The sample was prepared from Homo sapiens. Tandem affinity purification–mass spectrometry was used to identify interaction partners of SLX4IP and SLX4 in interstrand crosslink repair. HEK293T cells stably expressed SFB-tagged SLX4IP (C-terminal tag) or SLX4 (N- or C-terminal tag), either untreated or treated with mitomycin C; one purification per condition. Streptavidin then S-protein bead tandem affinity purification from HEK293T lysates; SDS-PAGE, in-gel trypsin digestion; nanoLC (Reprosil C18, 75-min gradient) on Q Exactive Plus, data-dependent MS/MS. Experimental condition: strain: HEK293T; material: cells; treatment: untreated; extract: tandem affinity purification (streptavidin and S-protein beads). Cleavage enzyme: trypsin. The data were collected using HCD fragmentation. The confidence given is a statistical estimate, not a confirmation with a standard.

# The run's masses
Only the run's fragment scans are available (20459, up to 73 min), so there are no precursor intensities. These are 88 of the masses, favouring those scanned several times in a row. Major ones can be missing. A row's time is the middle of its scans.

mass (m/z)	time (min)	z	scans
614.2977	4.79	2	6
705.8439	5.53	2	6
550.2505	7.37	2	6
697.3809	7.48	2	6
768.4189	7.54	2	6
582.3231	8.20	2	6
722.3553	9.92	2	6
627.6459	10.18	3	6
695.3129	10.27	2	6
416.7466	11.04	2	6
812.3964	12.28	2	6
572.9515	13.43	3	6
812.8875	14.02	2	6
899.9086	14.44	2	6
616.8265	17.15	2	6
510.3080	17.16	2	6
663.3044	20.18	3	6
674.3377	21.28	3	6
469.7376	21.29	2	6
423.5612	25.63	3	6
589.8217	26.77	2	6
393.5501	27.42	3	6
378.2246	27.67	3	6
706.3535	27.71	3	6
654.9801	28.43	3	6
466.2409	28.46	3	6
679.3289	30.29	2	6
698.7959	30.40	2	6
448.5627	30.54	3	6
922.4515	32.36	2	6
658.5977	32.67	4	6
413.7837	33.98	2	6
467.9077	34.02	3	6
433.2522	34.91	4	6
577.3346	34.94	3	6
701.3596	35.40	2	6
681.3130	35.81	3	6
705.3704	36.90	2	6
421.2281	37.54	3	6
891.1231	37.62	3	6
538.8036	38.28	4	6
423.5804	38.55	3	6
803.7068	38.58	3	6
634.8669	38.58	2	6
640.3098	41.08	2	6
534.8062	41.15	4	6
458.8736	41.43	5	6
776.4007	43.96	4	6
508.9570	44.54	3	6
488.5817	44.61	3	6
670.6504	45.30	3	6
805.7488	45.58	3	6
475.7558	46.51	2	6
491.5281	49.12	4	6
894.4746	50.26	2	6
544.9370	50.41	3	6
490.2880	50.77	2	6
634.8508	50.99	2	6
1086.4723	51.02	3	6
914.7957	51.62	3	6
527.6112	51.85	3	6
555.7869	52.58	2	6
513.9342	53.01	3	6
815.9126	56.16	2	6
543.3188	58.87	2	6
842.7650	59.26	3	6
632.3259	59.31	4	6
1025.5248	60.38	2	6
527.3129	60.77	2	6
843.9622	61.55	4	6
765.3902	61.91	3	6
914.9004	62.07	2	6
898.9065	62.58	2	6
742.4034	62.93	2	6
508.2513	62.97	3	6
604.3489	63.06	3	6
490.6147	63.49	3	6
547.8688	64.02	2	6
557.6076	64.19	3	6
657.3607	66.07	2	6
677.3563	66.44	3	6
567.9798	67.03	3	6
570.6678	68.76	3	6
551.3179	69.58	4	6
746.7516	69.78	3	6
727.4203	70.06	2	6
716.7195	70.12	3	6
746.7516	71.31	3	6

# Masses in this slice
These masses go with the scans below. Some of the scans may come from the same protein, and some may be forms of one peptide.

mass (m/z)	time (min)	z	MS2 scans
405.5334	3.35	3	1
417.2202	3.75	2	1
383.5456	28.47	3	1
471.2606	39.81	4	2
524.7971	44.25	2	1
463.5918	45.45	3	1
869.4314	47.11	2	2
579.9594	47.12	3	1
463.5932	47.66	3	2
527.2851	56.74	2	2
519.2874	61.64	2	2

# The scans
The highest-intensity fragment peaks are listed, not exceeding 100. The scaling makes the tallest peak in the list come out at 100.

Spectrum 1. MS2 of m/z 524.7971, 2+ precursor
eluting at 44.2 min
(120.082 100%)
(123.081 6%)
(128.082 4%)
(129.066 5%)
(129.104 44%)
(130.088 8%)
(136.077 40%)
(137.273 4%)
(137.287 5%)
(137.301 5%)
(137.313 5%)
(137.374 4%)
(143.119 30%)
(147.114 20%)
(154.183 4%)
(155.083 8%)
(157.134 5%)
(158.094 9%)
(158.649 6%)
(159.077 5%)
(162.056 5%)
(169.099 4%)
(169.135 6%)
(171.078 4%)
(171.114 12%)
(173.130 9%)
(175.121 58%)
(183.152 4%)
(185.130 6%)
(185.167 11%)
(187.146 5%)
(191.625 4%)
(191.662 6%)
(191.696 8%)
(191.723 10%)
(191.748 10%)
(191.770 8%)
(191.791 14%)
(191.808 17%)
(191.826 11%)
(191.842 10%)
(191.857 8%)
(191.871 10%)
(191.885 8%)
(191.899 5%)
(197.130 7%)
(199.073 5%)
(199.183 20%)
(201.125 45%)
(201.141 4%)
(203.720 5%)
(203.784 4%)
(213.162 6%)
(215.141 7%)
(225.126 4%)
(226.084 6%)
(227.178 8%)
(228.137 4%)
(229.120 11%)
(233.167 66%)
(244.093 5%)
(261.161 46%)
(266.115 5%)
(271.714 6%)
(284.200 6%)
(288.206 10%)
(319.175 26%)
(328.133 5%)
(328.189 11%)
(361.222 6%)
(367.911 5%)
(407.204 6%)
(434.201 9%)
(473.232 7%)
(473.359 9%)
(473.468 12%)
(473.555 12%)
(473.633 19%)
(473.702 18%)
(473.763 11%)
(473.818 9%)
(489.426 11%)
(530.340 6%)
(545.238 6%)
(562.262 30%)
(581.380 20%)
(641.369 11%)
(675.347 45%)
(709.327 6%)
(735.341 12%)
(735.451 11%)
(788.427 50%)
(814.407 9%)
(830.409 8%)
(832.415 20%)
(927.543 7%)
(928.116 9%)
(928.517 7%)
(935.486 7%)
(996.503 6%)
Labelled peaks: 175.12 [y1] | 319.18 [y3] | 434.20 [y4] | 562.26 [y5] | 675.35 [y6] | 788.43 [y7] | 935.49 [y8] | 261.16 [b2] | 158.09 [y1-NH3] | 545.24 [y5-NH3] | 233.17 [a2] | 120.08 [Imm-F]
Proposed peptide: LFLLQDSGR - 0.99
Protein: tRNA (34-2'-O)-methyltransferase regulator WDR6 (WDR6, Q9NNW5)

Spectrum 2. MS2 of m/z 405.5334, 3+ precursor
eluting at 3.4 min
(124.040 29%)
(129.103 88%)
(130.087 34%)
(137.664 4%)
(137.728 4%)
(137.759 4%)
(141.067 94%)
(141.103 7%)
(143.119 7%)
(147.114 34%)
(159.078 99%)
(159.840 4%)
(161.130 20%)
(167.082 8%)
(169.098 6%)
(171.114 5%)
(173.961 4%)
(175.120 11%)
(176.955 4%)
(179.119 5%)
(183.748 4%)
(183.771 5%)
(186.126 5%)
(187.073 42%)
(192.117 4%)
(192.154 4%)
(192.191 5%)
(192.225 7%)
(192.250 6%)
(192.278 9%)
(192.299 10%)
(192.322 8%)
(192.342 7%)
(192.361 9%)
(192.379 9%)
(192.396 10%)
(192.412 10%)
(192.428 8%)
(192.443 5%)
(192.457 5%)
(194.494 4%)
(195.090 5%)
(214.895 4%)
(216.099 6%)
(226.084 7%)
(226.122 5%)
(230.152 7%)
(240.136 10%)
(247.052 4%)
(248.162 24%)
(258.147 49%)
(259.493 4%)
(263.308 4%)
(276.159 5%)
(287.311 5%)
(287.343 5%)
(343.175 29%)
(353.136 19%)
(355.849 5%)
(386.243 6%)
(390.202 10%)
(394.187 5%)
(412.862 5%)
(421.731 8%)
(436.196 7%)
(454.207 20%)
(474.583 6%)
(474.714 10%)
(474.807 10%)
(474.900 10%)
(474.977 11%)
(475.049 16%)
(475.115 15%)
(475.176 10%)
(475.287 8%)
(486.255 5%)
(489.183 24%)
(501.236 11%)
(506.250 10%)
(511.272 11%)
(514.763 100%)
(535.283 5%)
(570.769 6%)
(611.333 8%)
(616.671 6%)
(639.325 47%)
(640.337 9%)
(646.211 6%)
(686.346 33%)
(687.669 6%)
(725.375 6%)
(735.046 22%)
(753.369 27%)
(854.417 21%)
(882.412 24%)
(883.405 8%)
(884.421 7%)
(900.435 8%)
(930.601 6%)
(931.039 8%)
Labelled peaks: 147.11 [y1] | 276.16 [y2] | 390.20 [y3] | 686.35 [y6] | 421.73 [y7^2] | 486.26 [y8^2] | 514.76 [y9^2] | 187.07 [b2] | 129.10 [y1-H2O] | 130.09 [y1-NH3] | 258.15 [y2-H2O] | 501.24 [y4-NH3] | 506.25 [y9-NH3^2] | 570.77 [y10-NH3^2] | 226.08 [b3-H2O] | 159.08 [a2] | 216.10 [a3] | 343.18 [internal GER]
Proposed peptide: GEGERPAQNEK - 0.99
Protein: Heterogeneous nuclear ribonucleoprotein M (HNRNPM, P52272)

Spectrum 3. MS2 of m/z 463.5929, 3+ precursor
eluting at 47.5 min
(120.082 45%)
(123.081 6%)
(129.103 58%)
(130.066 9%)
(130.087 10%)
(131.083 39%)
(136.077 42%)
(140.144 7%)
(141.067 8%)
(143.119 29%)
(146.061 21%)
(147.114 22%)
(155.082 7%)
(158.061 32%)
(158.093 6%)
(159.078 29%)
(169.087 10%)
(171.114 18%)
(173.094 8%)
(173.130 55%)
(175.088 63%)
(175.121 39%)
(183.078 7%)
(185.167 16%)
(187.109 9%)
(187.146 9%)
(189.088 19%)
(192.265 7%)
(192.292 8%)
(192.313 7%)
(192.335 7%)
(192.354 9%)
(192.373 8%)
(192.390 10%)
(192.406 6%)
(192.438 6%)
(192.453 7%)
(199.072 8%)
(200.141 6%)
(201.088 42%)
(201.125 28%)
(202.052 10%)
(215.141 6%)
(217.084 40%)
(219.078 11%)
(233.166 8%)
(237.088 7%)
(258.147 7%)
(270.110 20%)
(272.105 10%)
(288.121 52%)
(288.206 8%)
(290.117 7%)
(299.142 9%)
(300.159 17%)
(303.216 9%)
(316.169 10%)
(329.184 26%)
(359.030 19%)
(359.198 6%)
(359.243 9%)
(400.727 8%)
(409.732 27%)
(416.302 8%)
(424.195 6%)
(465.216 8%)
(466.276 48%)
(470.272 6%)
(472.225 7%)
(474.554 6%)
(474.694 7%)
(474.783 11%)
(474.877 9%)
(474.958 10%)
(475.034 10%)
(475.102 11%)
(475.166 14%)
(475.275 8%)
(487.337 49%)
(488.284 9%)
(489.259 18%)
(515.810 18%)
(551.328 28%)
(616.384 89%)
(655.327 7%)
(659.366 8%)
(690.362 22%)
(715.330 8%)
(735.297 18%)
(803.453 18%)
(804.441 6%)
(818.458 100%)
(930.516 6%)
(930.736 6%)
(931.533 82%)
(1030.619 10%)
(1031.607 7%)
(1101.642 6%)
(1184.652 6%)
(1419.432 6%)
Labelled peaks: 147.11 [y1] | 303.22 [y2] | 416.30 [y3] | 487.34 [y4] | 616.38 [y5] | 818.46 [y6] | 409.73 [y6^2] | 931.53 [y7] | 466.28 [y7^2] | 1030.62 [y8] | 515.81 [y8^2] | 1101.64 [y9] | 551.33 [y9^2] | 659.37 [y11^2] | 159.08 [b2] | 288.12 [b3] | 129.10 [y1-H2O] | 130.09 [y1-NH3] | 200.14 [y3-NH3^2] | 400.73 [y6-H2O^2] | 141.07 [b2-H2O] | 270.11 [b3-H2O] | 131.08 [a2] | 300.16 [internal EAV] | 470.27 [internal EALR]
Proposed peptide: ASEAVLW(ox)EALRK - 0.90
Protein: Melanoma-associated antigen D1 (MAGED1, Q9Y5V3) (or a close relative)

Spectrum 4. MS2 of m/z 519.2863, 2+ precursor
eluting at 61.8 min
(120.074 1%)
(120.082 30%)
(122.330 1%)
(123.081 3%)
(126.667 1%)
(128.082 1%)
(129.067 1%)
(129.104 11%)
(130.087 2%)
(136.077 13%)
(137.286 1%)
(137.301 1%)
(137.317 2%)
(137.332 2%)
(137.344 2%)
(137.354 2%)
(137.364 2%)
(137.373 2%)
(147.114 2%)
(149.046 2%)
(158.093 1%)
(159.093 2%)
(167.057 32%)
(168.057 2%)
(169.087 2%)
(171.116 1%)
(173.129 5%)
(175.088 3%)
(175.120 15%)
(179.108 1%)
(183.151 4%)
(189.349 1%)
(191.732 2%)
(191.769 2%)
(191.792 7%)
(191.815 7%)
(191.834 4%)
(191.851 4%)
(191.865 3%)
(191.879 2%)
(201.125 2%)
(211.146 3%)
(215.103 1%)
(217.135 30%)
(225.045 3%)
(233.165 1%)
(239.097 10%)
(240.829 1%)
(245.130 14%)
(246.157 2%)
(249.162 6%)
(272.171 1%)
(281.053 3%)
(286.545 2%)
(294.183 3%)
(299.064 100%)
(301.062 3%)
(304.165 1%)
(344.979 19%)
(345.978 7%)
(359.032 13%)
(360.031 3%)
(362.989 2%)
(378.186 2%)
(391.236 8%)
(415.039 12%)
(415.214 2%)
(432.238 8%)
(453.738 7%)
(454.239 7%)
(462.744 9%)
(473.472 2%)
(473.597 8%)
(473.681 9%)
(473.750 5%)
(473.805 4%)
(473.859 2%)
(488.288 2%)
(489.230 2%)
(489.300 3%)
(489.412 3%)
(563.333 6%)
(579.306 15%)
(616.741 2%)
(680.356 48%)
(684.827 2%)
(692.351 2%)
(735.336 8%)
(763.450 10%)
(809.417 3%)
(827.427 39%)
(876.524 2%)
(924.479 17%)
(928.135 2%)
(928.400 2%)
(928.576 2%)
Labelled peaks: 175.12 [y1] | 246.16 [y2] | 432.24 [y3] | 579.31 [y4] | 680.36 [y5] | 827.43 [y6] | 924.48 [y7] | 462.74 [y7^2] | 211.15 [b2] | 158.09 [y1-NH3] | 415.21 [y3-NH3] | 809.42 [y6-H2O] | 453.74 [y7-H2O^2] | 183.15 [a2] | 120.08 [Imm-F] | 159.09 [Imm-W] | 454.24 [y7-H2O^2 M+1]
Proposed peptide: IPFTFWAR - 0.99
Protein: Melanoma-associated antigen D1 (MAGED1, Q9Y5V3)

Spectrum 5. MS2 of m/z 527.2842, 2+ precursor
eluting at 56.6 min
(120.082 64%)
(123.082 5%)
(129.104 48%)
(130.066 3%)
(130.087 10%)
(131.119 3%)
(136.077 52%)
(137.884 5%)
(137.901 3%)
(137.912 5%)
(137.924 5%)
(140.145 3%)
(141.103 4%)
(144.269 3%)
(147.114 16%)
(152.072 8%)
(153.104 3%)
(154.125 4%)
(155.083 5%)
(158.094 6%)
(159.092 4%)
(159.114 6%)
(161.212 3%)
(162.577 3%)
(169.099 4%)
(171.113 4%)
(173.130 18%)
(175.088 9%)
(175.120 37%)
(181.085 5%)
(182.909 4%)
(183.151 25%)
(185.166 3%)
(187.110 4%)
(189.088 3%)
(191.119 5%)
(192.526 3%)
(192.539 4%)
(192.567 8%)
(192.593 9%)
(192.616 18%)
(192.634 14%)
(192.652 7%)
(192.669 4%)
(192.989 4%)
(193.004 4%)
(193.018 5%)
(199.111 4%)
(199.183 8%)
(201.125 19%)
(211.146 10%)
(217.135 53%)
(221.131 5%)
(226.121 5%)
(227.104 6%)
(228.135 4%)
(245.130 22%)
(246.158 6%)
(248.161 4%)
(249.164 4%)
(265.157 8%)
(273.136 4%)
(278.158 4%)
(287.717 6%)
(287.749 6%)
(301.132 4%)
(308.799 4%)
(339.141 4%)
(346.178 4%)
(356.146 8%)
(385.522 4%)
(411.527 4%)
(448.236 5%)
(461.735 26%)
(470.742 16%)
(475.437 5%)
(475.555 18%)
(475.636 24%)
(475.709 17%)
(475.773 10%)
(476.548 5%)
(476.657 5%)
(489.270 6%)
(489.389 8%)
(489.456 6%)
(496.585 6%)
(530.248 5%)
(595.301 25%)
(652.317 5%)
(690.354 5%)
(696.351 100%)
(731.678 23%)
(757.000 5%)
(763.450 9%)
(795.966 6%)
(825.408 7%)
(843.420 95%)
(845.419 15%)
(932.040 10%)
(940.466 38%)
Relative to scan 4, the neutral mass is about 16.00 Da heavier. Recurring here: scan 4's b2, y1 and y2. Shifted by that mass: that scan's y3 to 448.24, y4 to 595.30, y5 to 696.35, y6 to 843.42, y7 to 940.47.
Labelled peaks: 175.12 [y1] | 246.16 [y2] | 448.24 [y3] | 595.30 [y4] | 696.35 [y5] | 843.42 [y6] | 940.47 [y7] | 470.74 [y7^2] | 211.15 [b2] | 158.09 [y1-NH3] | 825.41 [y6-H2O] | 461.74 [y7-H2O^2] | 183.15 [a2] | 346.18 [internal PFT] | 120.08 [Imm-F] | 159.09 [Imm-W]
Proposed peptide: IPFTFW(ox)AR - 0.90
Protein: Melanoma-associated antigen D1 (MAGED1, Q9Y5V3)

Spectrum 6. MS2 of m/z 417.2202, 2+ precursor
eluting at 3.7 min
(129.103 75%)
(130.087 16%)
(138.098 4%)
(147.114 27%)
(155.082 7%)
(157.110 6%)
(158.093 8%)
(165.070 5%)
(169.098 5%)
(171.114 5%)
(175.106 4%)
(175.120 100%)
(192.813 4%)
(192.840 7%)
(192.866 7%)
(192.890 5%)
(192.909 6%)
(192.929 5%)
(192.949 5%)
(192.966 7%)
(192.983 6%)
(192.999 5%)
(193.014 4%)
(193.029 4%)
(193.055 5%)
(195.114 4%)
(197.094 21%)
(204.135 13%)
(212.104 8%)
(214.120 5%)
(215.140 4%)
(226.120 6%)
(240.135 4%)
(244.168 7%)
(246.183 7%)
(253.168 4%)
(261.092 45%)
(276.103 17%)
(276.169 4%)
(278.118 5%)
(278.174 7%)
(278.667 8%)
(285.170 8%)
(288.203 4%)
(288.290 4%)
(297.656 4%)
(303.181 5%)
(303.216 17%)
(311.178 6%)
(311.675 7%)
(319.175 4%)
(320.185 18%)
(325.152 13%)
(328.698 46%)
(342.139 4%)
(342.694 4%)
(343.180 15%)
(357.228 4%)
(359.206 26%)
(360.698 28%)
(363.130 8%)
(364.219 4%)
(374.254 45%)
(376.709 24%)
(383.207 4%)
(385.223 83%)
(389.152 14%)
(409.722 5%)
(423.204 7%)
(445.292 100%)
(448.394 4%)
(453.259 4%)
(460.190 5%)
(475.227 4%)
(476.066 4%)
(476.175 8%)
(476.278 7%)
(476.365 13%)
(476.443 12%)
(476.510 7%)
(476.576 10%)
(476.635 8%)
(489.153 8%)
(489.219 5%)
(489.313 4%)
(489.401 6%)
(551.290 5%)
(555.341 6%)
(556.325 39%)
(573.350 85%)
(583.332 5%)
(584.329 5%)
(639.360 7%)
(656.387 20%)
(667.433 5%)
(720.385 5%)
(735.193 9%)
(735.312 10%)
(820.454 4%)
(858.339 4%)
Labelled peaks: 175.12 [y1] | 303.22 [y2] | 374.25 [y3] | 445.29 [y4] | 573.35 [y5] | 720.39 [y6] | 360.70 [y6^2] | 261.09 [b2] | 389.15 [b3] | 460.19 [b4] | 157.11 [y1-H2O] | 158.09 [y1-NH3] | 357.23 [y3-NH3] | 556.33 [y5-NH3] | 278.67 [y5-NH3^2] | 656.39 [y6-CH4SO] | 328.70 [y6-CH4SO^2] | 197.09 [b2-CH4SO] | 325.15 [b3-CH4SO] | 385.22 [precursor-CH4SO^2]
Proposed peptide: (ac)-AM(ox)QAAKR - 0.99
Protein: Splicing factor 3B subunit 6 (SF3B6, Q9Y3B4)

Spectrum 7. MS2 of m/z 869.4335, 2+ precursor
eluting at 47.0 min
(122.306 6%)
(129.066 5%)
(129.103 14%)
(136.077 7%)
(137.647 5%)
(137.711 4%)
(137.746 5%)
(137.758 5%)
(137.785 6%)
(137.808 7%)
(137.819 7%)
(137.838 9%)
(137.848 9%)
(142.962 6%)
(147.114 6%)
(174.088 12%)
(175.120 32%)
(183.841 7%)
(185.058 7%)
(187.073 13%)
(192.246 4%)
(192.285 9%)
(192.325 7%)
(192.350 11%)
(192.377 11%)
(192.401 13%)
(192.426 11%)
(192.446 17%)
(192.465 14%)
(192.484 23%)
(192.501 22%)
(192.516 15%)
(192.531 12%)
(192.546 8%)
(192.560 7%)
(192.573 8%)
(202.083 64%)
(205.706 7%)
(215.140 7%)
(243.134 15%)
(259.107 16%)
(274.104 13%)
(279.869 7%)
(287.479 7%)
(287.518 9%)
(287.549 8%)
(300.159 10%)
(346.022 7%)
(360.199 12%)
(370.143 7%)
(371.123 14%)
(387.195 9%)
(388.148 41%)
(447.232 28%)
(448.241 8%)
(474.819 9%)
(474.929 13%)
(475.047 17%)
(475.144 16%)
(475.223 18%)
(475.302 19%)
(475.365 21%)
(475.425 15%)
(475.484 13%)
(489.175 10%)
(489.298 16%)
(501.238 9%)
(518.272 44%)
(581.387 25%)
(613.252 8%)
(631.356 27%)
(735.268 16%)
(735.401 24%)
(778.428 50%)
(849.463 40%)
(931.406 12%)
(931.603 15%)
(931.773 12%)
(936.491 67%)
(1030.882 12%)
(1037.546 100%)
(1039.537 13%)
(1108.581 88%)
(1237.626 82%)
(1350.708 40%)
Labelled peaks: 175.12 [y1] | 360.20 [y3] | 447.23 [y4] | 518.27 [y5] | 631.36 [y6] | 778.43 [y7] | 849.46 [y8] | 936.49 [y9] | 1037.55 [y10] | 1108.58 [y11] | 1237.63 [y12] | 1350.71 [y13] | 202.08 [b2] | 259.11 [b3] | 388.15 [b4] | 501.24 [b5] | 185.06 [b2-NH3] | 370.14 [b4-H2O] | 371.12 [b4-NH3] | 613.25 [b6-NH3] | 174.09 [a2] | 187.07 [internal GE] | 215.14 [internal EL-CO] | 243.13 [internal EL] | 274.10 [internal SGE] | 300.16 [internal GEL]
Proposed peptide: NSGELEATSAFLASGQR - 0.99
Protein: Telomeric repeat-binding factor 2-interacting protein 1 (TERF2IP, Q9NYB0)

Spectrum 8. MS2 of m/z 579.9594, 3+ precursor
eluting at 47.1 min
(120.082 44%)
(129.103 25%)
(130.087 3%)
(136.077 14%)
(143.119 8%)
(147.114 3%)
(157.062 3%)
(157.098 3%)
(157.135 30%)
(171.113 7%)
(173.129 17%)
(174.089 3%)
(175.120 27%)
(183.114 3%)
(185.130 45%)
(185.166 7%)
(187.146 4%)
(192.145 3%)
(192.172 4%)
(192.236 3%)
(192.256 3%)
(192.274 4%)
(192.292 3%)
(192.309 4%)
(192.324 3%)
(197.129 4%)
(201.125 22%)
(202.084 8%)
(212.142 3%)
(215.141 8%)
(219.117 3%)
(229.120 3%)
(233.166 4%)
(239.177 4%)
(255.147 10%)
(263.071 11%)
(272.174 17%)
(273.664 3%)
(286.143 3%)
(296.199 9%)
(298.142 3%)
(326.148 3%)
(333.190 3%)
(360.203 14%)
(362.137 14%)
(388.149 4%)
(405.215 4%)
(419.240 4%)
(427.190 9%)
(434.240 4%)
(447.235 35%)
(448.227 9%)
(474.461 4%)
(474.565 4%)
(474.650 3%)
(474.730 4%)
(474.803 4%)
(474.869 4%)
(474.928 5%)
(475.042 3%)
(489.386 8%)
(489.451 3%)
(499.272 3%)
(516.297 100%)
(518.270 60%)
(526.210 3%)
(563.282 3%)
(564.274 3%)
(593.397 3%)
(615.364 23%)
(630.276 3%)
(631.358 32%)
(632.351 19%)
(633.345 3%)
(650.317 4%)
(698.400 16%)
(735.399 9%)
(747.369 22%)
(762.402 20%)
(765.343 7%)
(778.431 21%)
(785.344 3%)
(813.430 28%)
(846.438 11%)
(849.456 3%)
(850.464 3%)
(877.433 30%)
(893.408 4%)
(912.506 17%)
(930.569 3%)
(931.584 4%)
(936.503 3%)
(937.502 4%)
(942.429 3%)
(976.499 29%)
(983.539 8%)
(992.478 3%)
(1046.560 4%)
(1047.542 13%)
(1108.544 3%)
Same neutral mass as scan 7, in a different charge state and at about the same time. The peaks in common include scan 7's y1, y3, y4, y5, y6, y7, y8 and y9.
Labelled peaks: 175.12 [y1] | 360.20 [y3] | 447.24 [y4] | 518.27 [y5] | 631.36 [y6] | 778.43 [y7] | 849.46 [y8] | 936.50 [y9] | 202.08 [b2] | 388.15 [b4] | 630.28 [b6] | 785.34 [b8-NH3] | 942.43 [b10-H2O] | 174.09 [a2] | 120.08 [Imm-F]
Proposed peptide: NSGELEATSAFLASGQR - 0.99
Protein: Telomeric repeat-binding factor 2-interacting protein 1 (TERF2IP, Q9NYB0)

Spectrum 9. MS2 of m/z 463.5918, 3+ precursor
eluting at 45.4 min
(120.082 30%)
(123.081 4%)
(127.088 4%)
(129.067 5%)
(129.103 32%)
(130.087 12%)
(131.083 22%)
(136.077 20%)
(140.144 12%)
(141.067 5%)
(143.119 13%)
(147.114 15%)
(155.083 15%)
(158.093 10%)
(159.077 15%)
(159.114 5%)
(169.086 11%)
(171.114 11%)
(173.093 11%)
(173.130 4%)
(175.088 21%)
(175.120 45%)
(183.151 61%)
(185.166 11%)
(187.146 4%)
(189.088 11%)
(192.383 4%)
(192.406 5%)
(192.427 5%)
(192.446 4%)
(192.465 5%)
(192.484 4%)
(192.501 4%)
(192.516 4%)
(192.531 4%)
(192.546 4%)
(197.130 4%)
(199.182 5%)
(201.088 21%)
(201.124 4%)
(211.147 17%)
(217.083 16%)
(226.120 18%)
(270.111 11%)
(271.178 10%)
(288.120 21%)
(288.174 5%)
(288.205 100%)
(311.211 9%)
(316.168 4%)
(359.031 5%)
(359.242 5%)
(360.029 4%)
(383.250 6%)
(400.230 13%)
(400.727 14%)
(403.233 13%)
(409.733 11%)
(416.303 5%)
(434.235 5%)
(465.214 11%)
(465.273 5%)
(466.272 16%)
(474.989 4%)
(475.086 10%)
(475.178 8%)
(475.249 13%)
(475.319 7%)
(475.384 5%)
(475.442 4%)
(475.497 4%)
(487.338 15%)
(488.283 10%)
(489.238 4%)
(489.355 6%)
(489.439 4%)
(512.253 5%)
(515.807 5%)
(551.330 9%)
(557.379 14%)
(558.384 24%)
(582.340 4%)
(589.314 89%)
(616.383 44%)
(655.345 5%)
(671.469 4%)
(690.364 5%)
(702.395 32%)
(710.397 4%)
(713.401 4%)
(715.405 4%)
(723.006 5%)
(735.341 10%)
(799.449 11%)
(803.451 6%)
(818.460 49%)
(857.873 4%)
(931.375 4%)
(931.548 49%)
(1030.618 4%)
Same precursor as scan 3, but 2 min earlier. Shared peaks include scan 3's y5, y6, y6^2, y7, y7^2, y8, y8^2 and y9^2.
Labelled peaks: 147.11 [y1] | 416.30 [y3] | 487.34 [y4] | 616.38 [y5] | 818.46 [y6] | 409.73 [y6^2] | 931.55 [y7] | 466.27 [y7^2] | 1030.62 [y8] | 515.81 [y8^2] | 551.33 [y9^2] | 159.08 [b2] | 288.12 [b3] | 129.10 [y1-H2O] | 130.09 [y1-NH3] | 400.73 [y6-H2O^2] | 141.07 [b2-H2O] | 270.11 [b3-H2O] | 131.08 [a2]
Proposed peptide: ASEAVLW(ox)EALRK - 0.90
Protein: Melanoma-associated antigen D1 (MAGED1, Q9Y5V3) (or a close relative)

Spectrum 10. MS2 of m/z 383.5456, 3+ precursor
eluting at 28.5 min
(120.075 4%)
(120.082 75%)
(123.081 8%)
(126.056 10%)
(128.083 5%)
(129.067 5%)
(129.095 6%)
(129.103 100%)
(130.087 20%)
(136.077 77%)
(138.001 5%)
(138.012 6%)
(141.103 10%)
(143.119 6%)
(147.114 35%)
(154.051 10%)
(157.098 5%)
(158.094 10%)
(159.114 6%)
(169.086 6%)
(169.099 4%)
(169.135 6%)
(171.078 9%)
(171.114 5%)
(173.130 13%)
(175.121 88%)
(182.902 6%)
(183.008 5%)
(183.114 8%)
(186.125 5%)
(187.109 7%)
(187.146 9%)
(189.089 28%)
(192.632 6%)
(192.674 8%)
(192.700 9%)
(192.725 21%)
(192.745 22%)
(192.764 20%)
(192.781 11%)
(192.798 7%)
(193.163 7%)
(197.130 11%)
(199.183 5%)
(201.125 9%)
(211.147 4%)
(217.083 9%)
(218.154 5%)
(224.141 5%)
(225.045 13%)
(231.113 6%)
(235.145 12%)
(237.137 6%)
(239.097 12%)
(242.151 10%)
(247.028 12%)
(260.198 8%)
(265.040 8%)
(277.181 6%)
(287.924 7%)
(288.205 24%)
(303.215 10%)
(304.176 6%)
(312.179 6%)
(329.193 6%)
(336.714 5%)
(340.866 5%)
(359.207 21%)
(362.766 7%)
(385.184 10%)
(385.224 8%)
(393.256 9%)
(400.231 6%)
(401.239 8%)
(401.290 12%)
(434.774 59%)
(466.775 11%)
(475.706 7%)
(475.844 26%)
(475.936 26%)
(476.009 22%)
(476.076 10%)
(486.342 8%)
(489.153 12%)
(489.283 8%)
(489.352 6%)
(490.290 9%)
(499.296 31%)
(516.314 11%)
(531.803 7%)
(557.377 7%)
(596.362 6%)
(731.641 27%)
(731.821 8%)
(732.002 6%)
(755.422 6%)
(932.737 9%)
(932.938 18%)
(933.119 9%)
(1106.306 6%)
Labelled peaks: 175.12 [y1] | 288.21 [y2] | 401.29 [y3] | 516.31 [y4] | 336.71 [y5^2] | 393.26 [y6^2] | 466.78 [y7^2] | 217.08 [b2] | 158.09 [y1-NH3] | 192.63 [y3-NH3^2] | 499.30 [y4-NH3] | 434.77 [y7-CH4SO^2] | 189.09 [a2]
Proposed peptide: SEM(ox)LRDIIR - 0.99
Protein: Melanoma-associated antigen D1 (MAGED1, Q9Y5V3)

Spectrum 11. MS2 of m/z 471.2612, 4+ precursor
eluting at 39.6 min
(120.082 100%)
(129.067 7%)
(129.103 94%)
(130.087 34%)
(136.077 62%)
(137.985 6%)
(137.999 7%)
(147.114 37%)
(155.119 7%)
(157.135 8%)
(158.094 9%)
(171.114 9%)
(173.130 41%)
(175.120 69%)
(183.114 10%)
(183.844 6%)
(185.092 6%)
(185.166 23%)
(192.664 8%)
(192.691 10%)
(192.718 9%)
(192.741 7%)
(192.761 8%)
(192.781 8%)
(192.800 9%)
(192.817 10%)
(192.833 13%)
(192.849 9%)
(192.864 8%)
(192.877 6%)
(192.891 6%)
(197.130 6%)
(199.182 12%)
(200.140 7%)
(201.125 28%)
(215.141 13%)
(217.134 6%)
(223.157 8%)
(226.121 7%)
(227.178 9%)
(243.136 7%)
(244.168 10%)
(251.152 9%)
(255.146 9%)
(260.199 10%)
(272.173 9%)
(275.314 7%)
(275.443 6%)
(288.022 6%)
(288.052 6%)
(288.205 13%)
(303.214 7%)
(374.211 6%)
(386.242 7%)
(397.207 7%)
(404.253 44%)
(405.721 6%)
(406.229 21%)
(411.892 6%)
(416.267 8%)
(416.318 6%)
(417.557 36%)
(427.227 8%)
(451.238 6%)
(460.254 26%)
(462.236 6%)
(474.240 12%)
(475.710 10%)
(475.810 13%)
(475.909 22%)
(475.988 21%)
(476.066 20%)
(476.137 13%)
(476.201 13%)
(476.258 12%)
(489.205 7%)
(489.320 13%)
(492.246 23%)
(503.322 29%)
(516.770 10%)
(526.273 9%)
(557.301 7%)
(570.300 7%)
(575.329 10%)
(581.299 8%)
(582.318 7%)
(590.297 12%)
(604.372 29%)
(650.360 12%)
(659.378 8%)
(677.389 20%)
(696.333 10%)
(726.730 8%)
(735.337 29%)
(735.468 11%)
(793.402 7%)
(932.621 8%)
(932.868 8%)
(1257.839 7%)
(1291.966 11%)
Labelled peaks: 147.11 [y1] | 260.20 [y2] | 404.25 [y4] | 503.32 [y5] | 604.37 [y6] | 582.32 [y15^3] | 251.15 [b2] | 793.40 [b6] | 397.21 [b6^2] | 590.30 [b9^2] | 129.10 [y1-H2O] | 130.09 [y1-NH3] | 386.24 [y4-H2O] | 516.77 [b8-H2O^2] | 223.16 [a2]
Proposed peptide: HLRQEEKEEVTVGSLK - 0.99
Protein: Stimulator of interferon genes protein (STING1, Q86WV6)

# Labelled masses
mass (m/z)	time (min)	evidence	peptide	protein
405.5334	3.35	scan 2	GEGERPAQNEK	HNRNPM
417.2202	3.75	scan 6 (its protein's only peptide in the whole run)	(ac)-AM(ox)QAAKR	SF3B6 (rests on one peptide)
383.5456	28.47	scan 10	SEM(ox)LRDIIR	MAGED1
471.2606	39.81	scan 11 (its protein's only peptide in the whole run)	HLRQEEKEEVTVGSLK	STING1 (rests on one peptide)
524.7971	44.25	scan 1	LFLLQDSGR	WDR6
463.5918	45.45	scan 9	ASEAVLW(ox)EALRK	MAGED1 (or a close relative)
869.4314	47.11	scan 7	NSGELEATSAFLASGQR	TERF2IP
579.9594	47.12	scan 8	NSGELEATSAFLASGQR	TERF2IP
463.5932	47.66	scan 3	ASEAVLW(ox)EALRK	MAGED1 (or a close relative)
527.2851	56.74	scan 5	IPFTFW(ox)AR	MAGED1
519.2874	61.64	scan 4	IPFTFWAR	MAGED1

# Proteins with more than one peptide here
- Scans 3, 4, 5, 9 and 10: 3 peptides of Melanoma-associated antigen D1 (MAGED1, Q9Y5V3). These scans cover residues 495-503, 577-588 and 730-737 of its 778 residues. 1 of the peptides could also come from a close relative.